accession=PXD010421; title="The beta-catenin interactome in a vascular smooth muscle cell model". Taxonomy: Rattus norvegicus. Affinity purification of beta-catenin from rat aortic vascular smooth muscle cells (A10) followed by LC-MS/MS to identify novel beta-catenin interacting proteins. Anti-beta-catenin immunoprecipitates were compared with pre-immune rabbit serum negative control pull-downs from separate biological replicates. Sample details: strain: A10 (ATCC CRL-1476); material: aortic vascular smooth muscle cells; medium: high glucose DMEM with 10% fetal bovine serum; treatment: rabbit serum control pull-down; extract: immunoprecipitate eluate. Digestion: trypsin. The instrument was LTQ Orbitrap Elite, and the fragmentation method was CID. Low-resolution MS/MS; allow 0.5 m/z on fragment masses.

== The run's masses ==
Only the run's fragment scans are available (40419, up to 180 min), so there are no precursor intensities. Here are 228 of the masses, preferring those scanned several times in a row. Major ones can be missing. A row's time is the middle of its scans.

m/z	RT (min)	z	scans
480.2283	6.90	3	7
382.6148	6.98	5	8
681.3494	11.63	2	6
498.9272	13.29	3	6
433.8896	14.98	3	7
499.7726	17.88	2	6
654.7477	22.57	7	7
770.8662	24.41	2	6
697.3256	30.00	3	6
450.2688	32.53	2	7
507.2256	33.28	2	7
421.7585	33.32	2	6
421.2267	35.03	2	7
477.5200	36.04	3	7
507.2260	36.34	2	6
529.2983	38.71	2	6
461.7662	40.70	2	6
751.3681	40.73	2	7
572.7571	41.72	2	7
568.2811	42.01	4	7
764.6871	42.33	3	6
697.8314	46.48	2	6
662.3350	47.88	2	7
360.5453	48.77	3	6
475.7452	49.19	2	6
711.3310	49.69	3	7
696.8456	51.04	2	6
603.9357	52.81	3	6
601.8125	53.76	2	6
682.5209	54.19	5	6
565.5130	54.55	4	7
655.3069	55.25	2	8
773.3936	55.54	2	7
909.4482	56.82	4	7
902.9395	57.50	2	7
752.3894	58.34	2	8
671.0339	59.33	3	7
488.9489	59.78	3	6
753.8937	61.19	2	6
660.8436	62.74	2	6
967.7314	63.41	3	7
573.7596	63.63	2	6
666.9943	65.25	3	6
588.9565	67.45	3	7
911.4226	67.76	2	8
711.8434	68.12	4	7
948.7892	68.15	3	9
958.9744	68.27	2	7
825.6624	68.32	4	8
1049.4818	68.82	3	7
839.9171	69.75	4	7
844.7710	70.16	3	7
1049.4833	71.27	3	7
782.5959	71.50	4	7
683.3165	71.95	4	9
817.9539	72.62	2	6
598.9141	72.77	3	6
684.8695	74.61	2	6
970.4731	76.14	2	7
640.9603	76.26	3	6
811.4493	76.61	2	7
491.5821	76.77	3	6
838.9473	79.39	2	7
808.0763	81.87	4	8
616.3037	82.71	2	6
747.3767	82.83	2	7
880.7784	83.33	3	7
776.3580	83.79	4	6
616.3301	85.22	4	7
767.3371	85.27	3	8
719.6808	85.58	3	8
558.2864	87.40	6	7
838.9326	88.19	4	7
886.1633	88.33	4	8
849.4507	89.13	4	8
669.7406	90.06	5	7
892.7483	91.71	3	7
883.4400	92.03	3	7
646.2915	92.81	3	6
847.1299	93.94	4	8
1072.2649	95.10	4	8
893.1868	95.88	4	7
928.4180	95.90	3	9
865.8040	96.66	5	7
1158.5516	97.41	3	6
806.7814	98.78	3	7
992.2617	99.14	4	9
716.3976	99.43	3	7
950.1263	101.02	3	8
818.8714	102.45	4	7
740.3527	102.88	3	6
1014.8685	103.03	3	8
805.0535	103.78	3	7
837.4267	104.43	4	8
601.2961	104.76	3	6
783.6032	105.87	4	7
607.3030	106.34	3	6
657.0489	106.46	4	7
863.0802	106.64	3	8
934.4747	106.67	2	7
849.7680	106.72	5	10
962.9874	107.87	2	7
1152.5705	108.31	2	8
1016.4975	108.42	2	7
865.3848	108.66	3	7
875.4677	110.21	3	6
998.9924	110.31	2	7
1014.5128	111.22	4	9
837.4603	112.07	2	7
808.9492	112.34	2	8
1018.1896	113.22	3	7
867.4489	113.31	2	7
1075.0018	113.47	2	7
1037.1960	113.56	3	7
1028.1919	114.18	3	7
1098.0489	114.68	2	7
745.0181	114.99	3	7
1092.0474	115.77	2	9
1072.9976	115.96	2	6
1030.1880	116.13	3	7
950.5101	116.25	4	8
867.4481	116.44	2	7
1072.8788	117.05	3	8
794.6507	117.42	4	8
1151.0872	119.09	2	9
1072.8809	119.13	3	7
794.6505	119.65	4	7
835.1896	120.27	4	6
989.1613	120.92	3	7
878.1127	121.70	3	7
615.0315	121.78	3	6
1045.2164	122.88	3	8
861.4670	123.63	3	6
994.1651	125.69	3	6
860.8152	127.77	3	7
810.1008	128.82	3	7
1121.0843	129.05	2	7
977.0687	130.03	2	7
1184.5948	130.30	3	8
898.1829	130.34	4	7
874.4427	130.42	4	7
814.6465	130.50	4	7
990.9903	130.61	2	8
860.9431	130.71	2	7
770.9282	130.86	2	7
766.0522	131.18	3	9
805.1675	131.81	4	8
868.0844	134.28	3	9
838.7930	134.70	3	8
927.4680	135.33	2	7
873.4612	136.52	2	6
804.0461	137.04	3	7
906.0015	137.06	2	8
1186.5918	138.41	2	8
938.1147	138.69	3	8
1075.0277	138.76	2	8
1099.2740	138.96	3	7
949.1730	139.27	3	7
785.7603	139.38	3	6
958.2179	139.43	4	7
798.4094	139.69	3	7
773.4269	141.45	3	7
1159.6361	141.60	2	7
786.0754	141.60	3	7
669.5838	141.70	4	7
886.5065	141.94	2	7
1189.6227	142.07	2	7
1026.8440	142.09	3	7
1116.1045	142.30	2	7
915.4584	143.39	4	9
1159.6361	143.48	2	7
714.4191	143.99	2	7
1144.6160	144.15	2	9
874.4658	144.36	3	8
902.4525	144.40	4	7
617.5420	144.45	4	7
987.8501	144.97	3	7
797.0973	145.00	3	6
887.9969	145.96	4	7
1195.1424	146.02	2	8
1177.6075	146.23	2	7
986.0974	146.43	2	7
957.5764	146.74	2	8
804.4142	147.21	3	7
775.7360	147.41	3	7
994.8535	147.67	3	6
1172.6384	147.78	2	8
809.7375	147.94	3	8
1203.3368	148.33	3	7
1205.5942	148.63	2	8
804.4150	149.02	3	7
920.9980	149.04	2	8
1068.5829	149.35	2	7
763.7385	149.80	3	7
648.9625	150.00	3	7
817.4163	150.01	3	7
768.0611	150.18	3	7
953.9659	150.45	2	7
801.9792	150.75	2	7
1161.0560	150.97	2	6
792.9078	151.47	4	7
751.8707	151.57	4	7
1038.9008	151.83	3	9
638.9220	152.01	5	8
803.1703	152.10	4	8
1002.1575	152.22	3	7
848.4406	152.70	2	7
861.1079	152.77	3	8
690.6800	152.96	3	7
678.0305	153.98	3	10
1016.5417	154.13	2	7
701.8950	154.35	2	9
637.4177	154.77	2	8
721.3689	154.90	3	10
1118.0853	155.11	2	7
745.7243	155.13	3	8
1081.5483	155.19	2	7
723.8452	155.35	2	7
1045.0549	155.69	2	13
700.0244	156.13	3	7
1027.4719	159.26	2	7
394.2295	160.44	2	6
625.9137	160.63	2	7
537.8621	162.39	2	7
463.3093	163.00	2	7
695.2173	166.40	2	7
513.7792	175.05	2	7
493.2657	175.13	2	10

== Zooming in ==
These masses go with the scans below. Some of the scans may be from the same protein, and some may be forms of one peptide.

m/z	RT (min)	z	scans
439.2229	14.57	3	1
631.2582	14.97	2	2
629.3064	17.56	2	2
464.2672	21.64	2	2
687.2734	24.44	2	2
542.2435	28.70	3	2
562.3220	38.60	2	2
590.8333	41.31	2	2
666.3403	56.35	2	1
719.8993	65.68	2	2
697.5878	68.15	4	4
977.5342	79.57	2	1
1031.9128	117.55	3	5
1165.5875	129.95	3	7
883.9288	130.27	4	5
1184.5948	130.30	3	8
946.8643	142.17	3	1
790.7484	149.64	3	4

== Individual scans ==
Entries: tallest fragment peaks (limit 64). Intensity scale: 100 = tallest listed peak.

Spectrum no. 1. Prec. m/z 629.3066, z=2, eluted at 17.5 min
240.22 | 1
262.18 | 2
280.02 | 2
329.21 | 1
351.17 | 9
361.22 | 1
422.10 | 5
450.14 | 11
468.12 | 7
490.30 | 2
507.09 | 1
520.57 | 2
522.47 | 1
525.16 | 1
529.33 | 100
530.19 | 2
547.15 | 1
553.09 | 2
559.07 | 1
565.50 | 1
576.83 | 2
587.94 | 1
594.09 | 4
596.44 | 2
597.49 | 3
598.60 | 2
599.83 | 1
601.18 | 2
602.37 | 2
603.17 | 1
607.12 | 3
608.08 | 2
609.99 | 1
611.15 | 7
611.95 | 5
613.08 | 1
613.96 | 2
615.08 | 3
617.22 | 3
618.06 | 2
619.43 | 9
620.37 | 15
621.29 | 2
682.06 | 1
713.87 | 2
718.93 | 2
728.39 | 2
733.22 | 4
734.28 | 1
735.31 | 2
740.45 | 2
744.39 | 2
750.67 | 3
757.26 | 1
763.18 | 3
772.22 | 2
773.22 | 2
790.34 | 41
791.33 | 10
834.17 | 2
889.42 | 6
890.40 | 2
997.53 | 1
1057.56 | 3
Match: EAPAVGNEEVSR (99%)
Ions assigned:
280.02 b3-H2O
351.17 b4-H2O
450.14 b5-H2O
468.12 b5
529.33 y10²⁺
601.18 y5-H2O
619.43 y5
620.37 p-H2O²⁺
733.22 y6
734.28 y6 13C
773.22 y7-NH3
790.34 y7
791.33 y7 13C
889.42 y8
890.40 y8 13C
1057.56 y10

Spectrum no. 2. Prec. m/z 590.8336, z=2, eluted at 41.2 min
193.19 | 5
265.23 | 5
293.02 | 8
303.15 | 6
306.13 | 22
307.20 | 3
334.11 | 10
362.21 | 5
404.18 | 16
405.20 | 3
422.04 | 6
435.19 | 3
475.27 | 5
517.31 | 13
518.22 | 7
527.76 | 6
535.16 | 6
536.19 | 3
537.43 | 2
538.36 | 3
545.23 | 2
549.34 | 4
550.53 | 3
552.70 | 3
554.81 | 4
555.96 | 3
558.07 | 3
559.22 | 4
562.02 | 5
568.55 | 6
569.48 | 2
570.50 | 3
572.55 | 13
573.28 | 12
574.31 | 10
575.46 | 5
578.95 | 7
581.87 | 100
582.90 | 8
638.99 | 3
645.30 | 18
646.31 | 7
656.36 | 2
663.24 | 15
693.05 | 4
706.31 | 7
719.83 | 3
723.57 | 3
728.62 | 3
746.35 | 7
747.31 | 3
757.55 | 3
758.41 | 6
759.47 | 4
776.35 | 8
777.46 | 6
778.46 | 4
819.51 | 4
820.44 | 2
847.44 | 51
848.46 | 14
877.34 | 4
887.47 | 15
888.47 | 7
Match: [+57.0215]-YLTTAVITNK (70%)
Ions assigned:
306.13 a2
334.11 b2
362.21 y3
435.19 b3
475.27 y4
574.31 y5
575.46 y5 13C
581.87 p-H2O²⁺
645.30 y6
646.31 y6 13C
706.31 b6
746.35 y7
747.31 y7 13C
819.51 b7
820.44 b7 13C
847.44 y8
848.46 y8 13C

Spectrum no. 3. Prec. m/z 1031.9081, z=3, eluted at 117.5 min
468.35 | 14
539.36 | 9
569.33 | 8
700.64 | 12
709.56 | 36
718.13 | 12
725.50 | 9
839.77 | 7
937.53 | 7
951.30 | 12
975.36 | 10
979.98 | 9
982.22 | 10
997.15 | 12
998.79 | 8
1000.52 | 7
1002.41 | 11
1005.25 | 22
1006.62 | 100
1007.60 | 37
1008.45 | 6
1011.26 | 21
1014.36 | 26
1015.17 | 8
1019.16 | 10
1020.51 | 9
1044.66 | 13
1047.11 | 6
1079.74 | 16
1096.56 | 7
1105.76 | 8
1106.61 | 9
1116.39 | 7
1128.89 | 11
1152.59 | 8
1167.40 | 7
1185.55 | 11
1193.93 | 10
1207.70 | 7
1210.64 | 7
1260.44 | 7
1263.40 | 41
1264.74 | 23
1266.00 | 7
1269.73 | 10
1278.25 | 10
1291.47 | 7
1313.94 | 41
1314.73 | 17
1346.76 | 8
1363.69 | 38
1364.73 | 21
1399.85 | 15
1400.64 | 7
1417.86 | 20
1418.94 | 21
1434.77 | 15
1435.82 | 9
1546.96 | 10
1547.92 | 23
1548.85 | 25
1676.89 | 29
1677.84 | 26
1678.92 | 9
Match: VEGGPVPLESSVLVAIEPAGSVPALGVTPPVR (90%)
Ions assigned:
468.35 y4
539.36 b6
569.33 y5
709.56 y15²⁺
718.13 b15²⁺
725.50 y7
937.53 a10
1006.62 y10
1007.60 y10 13C
1044.66 b22²⁺
1105.76 y11
1128.89 b24²⁺
1185.55 b25²⁺
1263.40 b27²⁺
1264.74 b13
1278.25 y26²⁺
1313.94 b28²⁺
1363.69 b14
1364.73 b14 13C
1399.85 y15-H2O
1417.86 y15
1418.94 y15 13C
1434.77 b15
1435.82 b15 13C
1546.96 y16
1547.92 b16
1548.85 b16 13C
1676.89 b17
1677.84 b17 13C

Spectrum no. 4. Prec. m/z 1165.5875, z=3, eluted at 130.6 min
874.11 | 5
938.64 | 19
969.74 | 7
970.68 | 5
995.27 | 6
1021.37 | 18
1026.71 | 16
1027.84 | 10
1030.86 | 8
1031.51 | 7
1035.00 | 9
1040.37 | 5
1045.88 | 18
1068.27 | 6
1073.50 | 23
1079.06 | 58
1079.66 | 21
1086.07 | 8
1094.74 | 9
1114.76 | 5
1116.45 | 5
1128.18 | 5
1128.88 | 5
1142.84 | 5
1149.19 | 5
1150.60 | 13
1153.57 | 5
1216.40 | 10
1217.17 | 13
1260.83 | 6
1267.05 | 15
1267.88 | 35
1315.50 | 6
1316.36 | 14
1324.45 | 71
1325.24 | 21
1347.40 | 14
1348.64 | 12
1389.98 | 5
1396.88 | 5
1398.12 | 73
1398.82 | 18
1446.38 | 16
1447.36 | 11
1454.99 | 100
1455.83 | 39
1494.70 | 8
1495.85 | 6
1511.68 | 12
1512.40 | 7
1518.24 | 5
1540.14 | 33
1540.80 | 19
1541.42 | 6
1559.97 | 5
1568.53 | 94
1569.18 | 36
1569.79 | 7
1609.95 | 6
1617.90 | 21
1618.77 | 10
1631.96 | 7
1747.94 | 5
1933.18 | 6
Match: LFVGGLNFNTDEQALEDHFSSFGPISEVVVVK (99%)
Ions assigned:
874.11 y16²⁺
938.64 y17²⁺
969.74 y9
970.68 y9 13C
995.27 y18²⁺
1026.71 y10
1027.84 y10 13C
1030.86 y19²⁺
1045.88 y29³⁺
1079.06 y30³⁺
1094.74 y20²⁺
1216.40 y22²⁺
1260.83 y12
1267.05 y23²⁺
1324.45 y24²⁺
1398.12 y25²⁺
1454.99 y26²⁺
1494.70 y14
1495.85 y14 13C
1511.68 y27²⁺
1540.14 y28²⁺
1568.53 y29²⁺
1617.90 y30²⁺
1631.96 y15

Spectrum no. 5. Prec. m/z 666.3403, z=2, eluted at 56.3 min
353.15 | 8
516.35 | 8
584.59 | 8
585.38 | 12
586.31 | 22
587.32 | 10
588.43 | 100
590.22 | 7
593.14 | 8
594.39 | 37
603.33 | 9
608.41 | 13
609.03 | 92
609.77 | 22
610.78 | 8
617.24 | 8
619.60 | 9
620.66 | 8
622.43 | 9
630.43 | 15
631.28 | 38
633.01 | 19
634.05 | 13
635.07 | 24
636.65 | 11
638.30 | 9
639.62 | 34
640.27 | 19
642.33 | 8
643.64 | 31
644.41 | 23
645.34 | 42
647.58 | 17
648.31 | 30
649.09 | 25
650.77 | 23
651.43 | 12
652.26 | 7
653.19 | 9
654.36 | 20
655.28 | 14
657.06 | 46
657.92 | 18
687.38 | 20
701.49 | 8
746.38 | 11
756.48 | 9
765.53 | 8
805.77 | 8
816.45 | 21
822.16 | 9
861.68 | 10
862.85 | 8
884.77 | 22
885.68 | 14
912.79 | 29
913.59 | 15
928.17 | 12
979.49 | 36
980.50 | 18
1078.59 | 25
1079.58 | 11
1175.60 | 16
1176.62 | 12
Match: [+57.0215]-VPVYETPAGWR (90%)
Ions assigned:
353.15 b3
516.35 b4
586.31 y5
587.32 y5 13C
588.43 y10²⁺
645.34 b5
657.06 p-H2O²⁺
687.38 y6
746.38 b6
816.45 y7
979.49 y8
980.50 y8 13C
1078.59 y9
1079.58 y9 13C
1175.60 y10
1176.62 y10 13C

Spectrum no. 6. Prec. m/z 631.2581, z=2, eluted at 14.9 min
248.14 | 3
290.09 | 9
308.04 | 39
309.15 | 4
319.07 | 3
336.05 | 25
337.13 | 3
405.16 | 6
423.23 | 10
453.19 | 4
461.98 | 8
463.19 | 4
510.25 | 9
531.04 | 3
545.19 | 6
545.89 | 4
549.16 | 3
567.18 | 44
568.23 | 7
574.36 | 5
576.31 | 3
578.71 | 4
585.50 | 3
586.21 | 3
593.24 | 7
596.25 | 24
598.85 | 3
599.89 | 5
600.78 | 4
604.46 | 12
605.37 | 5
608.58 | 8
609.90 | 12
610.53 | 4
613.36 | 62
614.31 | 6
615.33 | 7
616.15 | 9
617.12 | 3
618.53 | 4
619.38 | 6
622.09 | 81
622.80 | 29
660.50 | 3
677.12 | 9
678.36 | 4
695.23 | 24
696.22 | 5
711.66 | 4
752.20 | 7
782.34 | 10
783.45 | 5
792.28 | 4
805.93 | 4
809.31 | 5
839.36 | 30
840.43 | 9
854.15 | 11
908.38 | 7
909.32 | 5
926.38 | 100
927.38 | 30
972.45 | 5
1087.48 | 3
Match: [+57.0215]-DYSGSQGGYDR (50%) / D[+57.0215]YSGSQGGYDR (35%)
Ions assigned (best match):
290.09 y2
308.04 a2
336.05 b2
405.16 b3-H2O
423.23 b3
453.19 y3
510.25 y4
545.19 y10²⁺
567.18 y5
568.23 y5 13C
622.09 p-H2O²⁺
695.23 b6 or y6
752.20 b7
782.34 y7
783.45 y7 13C
792.28 b8-NH3
809.31 b8
839.36 y8
840.43 y8 13C
908.38 y9-H2O
926.38 y9
927.38 y9 13C
972.45 b9
1087.48 b10

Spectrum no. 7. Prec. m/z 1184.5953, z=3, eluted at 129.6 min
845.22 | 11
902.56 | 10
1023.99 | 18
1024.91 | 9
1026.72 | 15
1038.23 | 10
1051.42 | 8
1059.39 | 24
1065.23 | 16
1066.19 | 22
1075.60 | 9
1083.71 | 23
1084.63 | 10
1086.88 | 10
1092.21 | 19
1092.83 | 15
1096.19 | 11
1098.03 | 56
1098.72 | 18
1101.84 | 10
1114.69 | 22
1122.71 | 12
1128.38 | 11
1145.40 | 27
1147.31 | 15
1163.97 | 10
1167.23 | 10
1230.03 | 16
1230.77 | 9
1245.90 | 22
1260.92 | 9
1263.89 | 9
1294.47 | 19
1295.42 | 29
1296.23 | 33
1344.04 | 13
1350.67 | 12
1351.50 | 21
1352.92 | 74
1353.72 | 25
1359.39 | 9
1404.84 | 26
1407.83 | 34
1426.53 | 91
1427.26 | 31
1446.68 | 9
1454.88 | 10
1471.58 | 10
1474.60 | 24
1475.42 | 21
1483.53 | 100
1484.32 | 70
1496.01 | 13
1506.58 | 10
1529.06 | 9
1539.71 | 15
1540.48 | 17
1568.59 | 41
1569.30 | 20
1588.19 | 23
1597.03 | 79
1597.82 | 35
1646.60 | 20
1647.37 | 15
Compared with scan 4, this peptide measures about 57.02 Da heavier. Shifted by that mass, divided by the ion's charge: that scan's y9 to 1026.72, y10 to 1083.71, y24²⁺ to 1352.92, y25²⁺ to 1426.53, y26²⁺ to 1483.53.
Match: LFVGGLNFNTDEQALEDHFSSFGPISE[+57.0215]VVVVK (65%)
Ions assigned:
1026.72 y9
1083.71 y10
1084.63 y10 13C
1098.03 y30³⁺
1230.77 y11
1263.89 b23²⁺
1352.92 y24²⁺
1404.84 y13
1426.53 y25²⁺
1483.53 y26²⁺
1506.58 b14
1539.71 y27²⁺
1568.59 y28²⁺
1597.03 y29²⁺
1646.60 y30²⁺

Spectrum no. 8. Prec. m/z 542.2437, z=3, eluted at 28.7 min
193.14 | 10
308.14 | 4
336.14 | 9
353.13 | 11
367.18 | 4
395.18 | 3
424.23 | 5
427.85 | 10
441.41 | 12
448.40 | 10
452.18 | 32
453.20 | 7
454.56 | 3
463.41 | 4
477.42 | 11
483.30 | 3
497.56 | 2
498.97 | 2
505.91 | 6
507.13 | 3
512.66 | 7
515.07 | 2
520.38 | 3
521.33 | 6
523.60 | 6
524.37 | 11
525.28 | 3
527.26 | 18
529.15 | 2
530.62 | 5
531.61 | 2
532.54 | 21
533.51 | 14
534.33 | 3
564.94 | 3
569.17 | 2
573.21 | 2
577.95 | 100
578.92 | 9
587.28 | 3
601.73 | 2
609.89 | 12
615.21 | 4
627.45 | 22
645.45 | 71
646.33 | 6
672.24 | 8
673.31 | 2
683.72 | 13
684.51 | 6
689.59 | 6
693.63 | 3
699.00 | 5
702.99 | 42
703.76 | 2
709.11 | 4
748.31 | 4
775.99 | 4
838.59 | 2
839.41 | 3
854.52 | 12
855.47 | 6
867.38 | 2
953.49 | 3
Match: [+57.0215]-YDSRPGGYGYGYGR (80%)
Ions assigned:
193.14 a1
336.14 b2
452.18 y4
453.20 y4 13C
477.42 b8²⁺
505.91 b9²⁺
587.28 b10²⁺
601.73 y11²⁺
615.21 y5
645.45 y12²⁺
672.24 y6
673.31 y6 13C
702.99 y13²⁺
953.49 b8

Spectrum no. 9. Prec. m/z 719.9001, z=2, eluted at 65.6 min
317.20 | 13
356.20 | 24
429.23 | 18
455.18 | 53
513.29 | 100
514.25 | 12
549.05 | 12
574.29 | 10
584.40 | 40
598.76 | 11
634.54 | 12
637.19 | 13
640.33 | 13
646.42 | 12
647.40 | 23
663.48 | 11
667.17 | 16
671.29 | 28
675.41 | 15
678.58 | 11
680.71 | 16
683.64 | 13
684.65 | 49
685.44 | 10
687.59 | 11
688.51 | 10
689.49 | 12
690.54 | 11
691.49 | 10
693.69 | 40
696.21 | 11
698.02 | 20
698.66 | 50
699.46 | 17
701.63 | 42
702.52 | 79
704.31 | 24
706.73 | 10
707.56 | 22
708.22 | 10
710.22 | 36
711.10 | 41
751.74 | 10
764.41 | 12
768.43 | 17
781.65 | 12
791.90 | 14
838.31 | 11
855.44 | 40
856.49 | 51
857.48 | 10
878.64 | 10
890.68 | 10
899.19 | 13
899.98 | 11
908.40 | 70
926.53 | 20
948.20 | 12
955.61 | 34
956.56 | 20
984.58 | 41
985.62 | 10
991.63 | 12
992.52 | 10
Match: [+42.0106]-AELVQGQSAPVGLK (99%)
Ions assigned:
317.20 y3
356.20 b3
455.18 b4
513.29 y5
514.25 y5 13C
584.40 y6
640.33 b6
663.48 y13²⁺
671.29 y7
711.10 p-H2O²⁺
768.43 b7
855.44 b8
856.49 y9
857.48 y9 13C
926.53 b9
984.58 y10
985.62 y10 13C

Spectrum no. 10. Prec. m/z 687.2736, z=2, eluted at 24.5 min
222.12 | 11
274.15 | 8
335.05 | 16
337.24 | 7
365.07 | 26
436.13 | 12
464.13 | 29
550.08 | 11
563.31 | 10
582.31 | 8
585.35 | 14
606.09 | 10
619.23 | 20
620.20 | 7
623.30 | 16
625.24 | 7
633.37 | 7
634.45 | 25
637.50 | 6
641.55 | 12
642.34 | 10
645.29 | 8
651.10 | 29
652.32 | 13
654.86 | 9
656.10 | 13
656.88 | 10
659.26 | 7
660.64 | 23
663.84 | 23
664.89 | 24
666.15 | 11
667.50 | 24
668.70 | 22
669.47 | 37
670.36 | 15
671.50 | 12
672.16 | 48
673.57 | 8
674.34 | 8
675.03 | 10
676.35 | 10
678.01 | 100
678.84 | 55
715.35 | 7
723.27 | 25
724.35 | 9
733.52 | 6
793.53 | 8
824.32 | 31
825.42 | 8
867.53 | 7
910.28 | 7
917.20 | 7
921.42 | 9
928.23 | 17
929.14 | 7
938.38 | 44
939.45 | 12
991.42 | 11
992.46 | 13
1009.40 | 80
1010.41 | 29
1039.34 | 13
Match: [+57.0215]-FC[+57.0215]ANTC[+57.0215]VEC[+57.0215]R (90%)
Ions assigned:
335.05 y2
337.24 a2
365.07 b2
436.13 b3
464.13 y3
550.08 b4
563.31 y4
585.35 y9²⁺
651.10 b5
678.01 p-H2O²⁺
723.27 y5
724.35 y5 13C
824.32 y6
825.42 y6 13C
910.28 b7
938.38 y7
939.45 y7 13C
1009.40 y8
1010.41 y8 13C
1039.34 b8

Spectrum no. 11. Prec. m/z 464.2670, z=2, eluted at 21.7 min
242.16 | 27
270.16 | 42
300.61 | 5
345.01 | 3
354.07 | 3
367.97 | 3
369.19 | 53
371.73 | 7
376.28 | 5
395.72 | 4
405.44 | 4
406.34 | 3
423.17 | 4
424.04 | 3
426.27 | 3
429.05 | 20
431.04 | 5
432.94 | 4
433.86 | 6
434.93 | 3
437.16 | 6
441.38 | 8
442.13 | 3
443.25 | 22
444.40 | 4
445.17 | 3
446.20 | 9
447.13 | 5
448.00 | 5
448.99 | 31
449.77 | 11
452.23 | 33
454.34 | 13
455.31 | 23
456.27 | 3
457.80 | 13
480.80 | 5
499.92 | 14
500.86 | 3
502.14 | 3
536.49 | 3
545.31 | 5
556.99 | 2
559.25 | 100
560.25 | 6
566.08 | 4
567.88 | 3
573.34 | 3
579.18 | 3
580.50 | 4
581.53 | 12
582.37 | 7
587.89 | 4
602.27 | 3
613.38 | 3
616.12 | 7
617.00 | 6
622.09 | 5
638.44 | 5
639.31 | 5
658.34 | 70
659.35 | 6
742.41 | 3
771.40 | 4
Match: [+57.0215]-VLVPATDR (85%)
Ions assigned:
242.16 a2
270.16 b2
369.19 b3
455.31 p-H2O²⁺
559.25 y5
560.25 y5 13C
638.44 b6
658.34 y6
659.35 y6 13C
771.40 y7

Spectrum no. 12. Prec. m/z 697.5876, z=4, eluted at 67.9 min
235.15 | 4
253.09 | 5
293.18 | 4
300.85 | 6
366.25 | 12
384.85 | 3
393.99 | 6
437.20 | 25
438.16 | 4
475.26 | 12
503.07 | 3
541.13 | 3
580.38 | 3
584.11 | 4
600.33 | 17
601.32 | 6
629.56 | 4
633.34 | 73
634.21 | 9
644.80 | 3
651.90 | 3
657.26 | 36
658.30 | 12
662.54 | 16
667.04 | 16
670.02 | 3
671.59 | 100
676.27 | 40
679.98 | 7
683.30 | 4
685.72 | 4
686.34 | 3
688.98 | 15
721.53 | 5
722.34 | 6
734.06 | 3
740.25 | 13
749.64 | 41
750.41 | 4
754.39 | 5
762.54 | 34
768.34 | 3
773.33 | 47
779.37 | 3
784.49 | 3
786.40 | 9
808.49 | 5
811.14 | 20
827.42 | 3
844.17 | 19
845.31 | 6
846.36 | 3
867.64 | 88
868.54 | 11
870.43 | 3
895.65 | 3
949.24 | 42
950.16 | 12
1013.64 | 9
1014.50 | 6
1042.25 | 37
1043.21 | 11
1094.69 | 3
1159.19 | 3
Match: KDVEAGGSQSQTPGSTASSEPVSPVQEK (90%)
Ions assigned:
437.20 b9²⁺
600.33 y5 or b6
657.26 b7
658.30 b7 13C
671.59 b14²⁺
679.98 y13²⁺
768.34 y7-H2O
786.40 y7
1013.64 y20-H2O²⁺
1042.25 b22-H2O²⁺

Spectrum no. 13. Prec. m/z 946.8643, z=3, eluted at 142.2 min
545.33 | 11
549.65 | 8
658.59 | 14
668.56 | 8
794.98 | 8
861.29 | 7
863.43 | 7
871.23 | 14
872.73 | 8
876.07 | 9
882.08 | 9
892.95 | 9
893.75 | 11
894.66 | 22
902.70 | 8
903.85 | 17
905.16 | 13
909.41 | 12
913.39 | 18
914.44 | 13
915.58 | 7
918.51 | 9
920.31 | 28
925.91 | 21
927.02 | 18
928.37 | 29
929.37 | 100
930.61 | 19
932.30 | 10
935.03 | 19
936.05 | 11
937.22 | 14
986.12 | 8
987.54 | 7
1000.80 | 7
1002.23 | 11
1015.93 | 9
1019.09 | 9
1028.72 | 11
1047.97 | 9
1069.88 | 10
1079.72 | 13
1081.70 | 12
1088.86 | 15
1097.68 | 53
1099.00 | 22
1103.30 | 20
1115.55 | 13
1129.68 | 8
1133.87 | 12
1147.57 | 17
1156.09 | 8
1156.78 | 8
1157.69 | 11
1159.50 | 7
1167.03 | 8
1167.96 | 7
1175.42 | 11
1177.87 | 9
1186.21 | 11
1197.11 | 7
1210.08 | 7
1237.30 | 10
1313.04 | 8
Match: QEAVFQLLGGISSPAEIPAGTILGLTVR with an M+1 precursor (70%) / QEAVFQ[+0.9840]LLGGISSPAEIPAGTILGLTVR (5%)
Ions assigned (best match):
545.33 y5
871.23 b17²⁺
929.37 b8 or y9
1000.80 y10
1081.70 b22-H2O²⁺
1097.68 y11
1156.78 b11

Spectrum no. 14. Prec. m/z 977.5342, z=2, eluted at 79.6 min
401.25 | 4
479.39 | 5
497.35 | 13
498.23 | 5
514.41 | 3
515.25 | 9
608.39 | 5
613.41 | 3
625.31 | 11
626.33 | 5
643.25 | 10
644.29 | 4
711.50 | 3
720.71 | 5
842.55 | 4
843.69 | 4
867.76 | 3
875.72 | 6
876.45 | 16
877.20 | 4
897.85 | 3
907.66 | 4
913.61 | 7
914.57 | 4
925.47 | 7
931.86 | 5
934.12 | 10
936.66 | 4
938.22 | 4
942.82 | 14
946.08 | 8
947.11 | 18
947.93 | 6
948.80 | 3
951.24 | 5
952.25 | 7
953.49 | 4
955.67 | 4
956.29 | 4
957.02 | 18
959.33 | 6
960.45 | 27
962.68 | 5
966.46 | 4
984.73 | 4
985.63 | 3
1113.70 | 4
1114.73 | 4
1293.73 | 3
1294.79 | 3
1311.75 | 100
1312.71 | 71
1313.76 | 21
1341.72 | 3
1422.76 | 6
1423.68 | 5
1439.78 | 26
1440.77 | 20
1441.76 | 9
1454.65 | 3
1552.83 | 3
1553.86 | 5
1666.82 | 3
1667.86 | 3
Match: ATQTLQPTEAANDVLILR (99%)
Ions assigned:
401.25 y3
497.35 b5-H2O or y4-NH3
514.41 y4
515.25 b5
613.41 y5
625.31 b6-H2O
643.25 b6
644.29 b6 13C
842.55 y7
913.61 y8
914.57 y8 13C
966.46 y9-H2O
984.73 y9
985.63 y9 13C
1113.70 y10
1293.73 y12-H2O
1311.75 y12
1312.71 y12 13C
1341.72 b13
1439.78 y13
1552.83 y14
1553.86 b15
1666.82 b16
1667.86 b16 13C

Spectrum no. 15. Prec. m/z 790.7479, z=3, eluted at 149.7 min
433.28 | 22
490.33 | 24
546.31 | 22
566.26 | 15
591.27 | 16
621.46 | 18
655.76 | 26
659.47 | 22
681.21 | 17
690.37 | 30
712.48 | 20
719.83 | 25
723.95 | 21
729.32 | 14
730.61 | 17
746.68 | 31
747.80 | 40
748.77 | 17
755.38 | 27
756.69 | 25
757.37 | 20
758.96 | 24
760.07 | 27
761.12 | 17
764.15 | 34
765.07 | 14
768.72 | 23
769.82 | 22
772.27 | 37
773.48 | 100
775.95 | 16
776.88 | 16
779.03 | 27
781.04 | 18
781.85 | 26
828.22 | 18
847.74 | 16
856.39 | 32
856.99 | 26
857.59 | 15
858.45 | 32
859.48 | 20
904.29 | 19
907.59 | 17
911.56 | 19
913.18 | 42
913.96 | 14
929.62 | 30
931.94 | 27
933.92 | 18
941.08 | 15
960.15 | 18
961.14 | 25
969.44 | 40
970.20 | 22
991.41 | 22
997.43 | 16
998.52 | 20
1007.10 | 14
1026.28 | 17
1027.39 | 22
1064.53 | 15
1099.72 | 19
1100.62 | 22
Match: [+57.0215]-DGADIHSDLFISIAQAILGGTAK (25%) / DGADIH[+57.0215]SDLFISIAQAILGGTAK (5%)
Ions assigned (best match):
433.28 y5
546.31 y6
621.46 b11²⁺
659.47 y7
712.48 y8-H2O or b13-H2O²⁺
730.61 y8
856.39 b16²⁺
858.45 y9
859.48 y9 13C
911.56 y10-H2O
913.18 b17²⁺
929.62 y10
969.44 b18²⁺
1099.72 y22²⁺

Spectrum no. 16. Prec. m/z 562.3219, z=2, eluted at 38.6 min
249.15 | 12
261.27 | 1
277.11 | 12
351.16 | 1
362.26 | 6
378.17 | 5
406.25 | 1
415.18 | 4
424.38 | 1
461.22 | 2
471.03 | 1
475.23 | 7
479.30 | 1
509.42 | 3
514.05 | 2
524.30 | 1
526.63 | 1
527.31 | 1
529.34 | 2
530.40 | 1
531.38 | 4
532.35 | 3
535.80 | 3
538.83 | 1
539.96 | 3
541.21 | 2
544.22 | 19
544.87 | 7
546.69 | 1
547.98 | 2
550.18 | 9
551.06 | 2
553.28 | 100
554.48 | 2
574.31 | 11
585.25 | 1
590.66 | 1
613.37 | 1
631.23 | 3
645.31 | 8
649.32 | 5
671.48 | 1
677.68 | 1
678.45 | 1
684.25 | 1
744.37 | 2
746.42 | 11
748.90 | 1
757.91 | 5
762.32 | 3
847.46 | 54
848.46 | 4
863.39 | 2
Match: YLTTAVITNK (99%)
Ions assigned:
249.15 a2
277.11 b2
362.26 y3
378.17 b3
461.22 b4-H2O
475.23 y4
550.18 b5
551.06 b5 13C
553.28 p-H2O²⁺
574.31 y5
631.23 b6-H2O
645.31 y6
649.32 b6
744.37 b7-H2O
746.42 y7
762.32 b7
847.46 y8
848.46 y8 13C

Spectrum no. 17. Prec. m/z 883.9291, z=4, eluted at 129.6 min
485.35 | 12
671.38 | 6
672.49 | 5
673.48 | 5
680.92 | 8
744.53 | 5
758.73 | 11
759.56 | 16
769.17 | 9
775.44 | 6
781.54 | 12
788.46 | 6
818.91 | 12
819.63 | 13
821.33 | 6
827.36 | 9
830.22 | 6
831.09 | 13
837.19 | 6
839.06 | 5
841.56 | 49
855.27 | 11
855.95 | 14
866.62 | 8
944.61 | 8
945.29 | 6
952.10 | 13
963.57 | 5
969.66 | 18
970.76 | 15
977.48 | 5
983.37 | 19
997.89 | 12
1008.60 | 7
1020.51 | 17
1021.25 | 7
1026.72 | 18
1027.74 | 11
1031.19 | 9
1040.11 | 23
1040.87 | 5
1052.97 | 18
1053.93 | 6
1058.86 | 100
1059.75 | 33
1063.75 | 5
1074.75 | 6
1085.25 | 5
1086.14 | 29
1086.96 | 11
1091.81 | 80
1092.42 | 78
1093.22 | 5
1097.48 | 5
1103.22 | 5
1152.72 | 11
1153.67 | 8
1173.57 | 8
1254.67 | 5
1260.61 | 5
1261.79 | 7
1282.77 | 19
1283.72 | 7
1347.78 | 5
Match: LFVGGLNFNTDEQALEDHFSSFGPISEVVVVK and a calcium ion in place of two protons (+37.947 Da), position not fixed by the fragments (40%)
Ions assigned:
485.35 y9²⁺
673.48 a7
759.56 y7
944.61 b9-H2O
969.66 y9
1008.60 y10-H2O
1026.72 y10
1027.74 y10 13C
1058.86 y29³⁺
1063.75 b10
1091.81 y30³⁺
1173.57 y11
1260.61 y12
1282.77 b23²⁺
1347.78 y13

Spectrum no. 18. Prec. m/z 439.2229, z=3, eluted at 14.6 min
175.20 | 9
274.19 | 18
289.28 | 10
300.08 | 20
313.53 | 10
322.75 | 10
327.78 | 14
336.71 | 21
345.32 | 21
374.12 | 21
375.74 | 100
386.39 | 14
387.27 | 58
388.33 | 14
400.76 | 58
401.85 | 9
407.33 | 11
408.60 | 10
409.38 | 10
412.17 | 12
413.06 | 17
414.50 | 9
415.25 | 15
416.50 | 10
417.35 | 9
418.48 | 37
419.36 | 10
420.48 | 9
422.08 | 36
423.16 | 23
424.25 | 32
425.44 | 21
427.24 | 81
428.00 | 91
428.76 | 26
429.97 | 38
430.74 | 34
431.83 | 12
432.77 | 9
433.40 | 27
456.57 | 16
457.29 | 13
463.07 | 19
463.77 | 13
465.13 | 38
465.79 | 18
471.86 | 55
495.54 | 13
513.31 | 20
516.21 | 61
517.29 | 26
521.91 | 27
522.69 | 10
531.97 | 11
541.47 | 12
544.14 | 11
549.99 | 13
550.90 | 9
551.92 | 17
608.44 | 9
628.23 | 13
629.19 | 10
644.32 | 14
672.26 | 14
Match: [+57.0215]-C[+57.0215]RPSNQELVR (85%)
Ions assigned:
175.20 y1
274.19 y2
322.75 y5²⁺
336.71 b5²⁺
374.12 b2
387.27 y3
388.33 y3 13C
400.76 b6²⁺
433.40 p-H2O³⁺
465.13 b7²⁺
471.86 y8²⁺
516.21 y4
517.29 y4 13C
521.91 b8²⁺
549.99 y9²⁺
644.32 y5
672.26 b5

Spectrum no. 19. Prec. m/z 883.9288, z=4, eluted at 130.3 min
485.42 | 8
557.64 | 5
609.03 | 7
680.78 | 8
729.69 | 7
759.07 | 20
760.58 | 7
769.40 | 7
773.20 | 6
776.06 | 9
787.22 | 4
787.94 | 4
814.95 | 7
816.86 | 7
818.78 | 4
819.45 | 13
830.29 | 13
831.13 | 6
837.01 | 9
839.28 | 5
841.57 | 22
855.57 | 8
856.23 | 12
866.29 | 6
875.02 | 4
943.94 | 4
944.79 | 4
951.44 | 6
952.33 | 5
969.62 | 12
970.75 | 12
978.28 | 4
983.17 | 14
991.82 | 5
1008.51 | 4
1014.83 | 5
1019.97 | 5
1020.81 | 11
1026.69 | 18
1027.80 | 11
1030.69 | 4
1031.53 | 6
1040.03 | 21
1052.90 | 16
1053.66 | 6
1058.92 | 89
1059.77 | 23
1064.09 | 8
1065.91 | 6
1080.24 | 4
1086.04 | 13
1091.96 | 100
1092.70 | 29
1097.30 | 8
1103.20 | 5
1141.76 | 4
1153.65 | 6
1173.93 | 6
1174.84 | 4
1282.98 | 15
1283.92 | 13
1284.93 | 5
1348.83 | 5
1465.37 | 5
Match: LFVGGLNFNTDEQALEDHFSSFGPISEVVVVK, carrying a calcium ion in place of two protons (+37.947 Da) at an undetermined site (40%)
Ions assigned:
485.42 y9²⁺
855.57 y8-NH3
969.62 y9
983.17 y26³⁺
1019.97 b18²⁺
1020.81 y27³⁺
1026.69 y10
1027.80 y10 13C
1030.69 y19²⁺
1058.92 y29³⁺
1091.96 y30³⁺
1282.98 b23²⁺

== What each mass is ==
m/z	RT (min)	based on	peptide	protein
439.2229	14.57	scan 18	[+57.0215]-C[+57.0215]RPSNQELVR	Hspg2
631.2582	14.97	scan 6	[+57.0215]-DYSGSQGGYDR (site uncertain)	Rbm3
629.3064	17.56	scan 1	EAPAVGNEEVSR	Mideas
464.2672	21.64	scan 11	[+57.0215]-VLVPATDR	Eif3e
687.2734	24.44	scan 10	[+57.0215]-FC[+57.0215]ANTC[+57.0215]VEC[+57.0215]R	Fhl1
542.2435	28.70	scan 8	[+57.0215]-YDSRPGGYGYGYGR (uncertain)	Rbm3, if the peptide is right
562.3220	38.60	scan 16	YLTTAVITNK	Eif3e
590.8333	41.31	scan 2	[+57.0215]-YLTTAVITNK (uncertain)	Eif3e, if the peptide is right
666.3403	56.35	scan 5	[+57.0215]-VPVYETPAGWR	Pgm5
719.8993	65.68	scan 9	[+42.0106]-AELVQGQSAPVGLK	Fubp3
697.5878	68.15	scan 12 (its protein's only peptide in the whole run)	KDVEAGGSQSQTPGSTASSEPVSPVQEK	Arhgap32 (rests on one peptide)
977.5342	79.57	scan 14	ATQTLQPTEAANDVLILR	Mideas
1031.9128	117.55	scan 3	VEGGPVPLESSVLVAIEPAGSVPALGVTPPVR	Hspg2
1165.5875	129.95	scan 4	LFVGGLNFNTDEQALEDHFSSFGPISEVVVVK	Rbm3
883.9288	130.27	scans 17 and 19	LFVGGLNFNTDEQALEDHFSSFGPISEVVVVK plus a calcium ion in place of two protons (+37.947 Da), site not determined (only a guess)	Rbm3, if the peptide is right
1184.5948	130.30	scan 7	LFVGGLNFNTDEQALEDHFSSFGPISE[+57.0215]VVVVK (uncertain)	Rbm3, if the peptide is right
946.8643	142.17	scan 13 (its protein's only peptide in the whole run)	QEAVFQLLGGISSPAEIPAGTILGLTVR with an M+1 precursor (uncertain)	Pop1, if the peptide is right (rests on one peptide)
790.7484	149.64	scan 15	[+57.0215]-DGADIHSDLFISIAQAILGGTAK (only a guess)	Dnaja3, if the peptide is right

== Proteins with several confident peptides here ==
- Scans 1 and 14: 2 peptides of Mitotic deacetylase associated SANT domain protein (Mideas, D4ACA6). These scans cover residues 419-430 and 962-979 of its 1089 residues.
- Scans 3 and 18: 2 peptides of Heparan sulfate proteoglycan 2 (Hspg2, F1LTJ5). These scans cover residues 885-894 and 2425-2456 of its 4408 residues.
- Scans 4 and 6: 2 peptides of RNA-binding protein 3 (Rbm3, Q925G0). These scans cover residues 8-39 and 133-143 of its 155 residues. Scans 7, 8, 17 and 19 may belong here too.
- Scans 11 and 16: 2 peptides of Eukaryotic translation initiation factor 3 subunit E (Eif3e, Q641X8). These scans cover residues 156-163 and 256-265 of its 445 residues. Scan 2 may belong here too.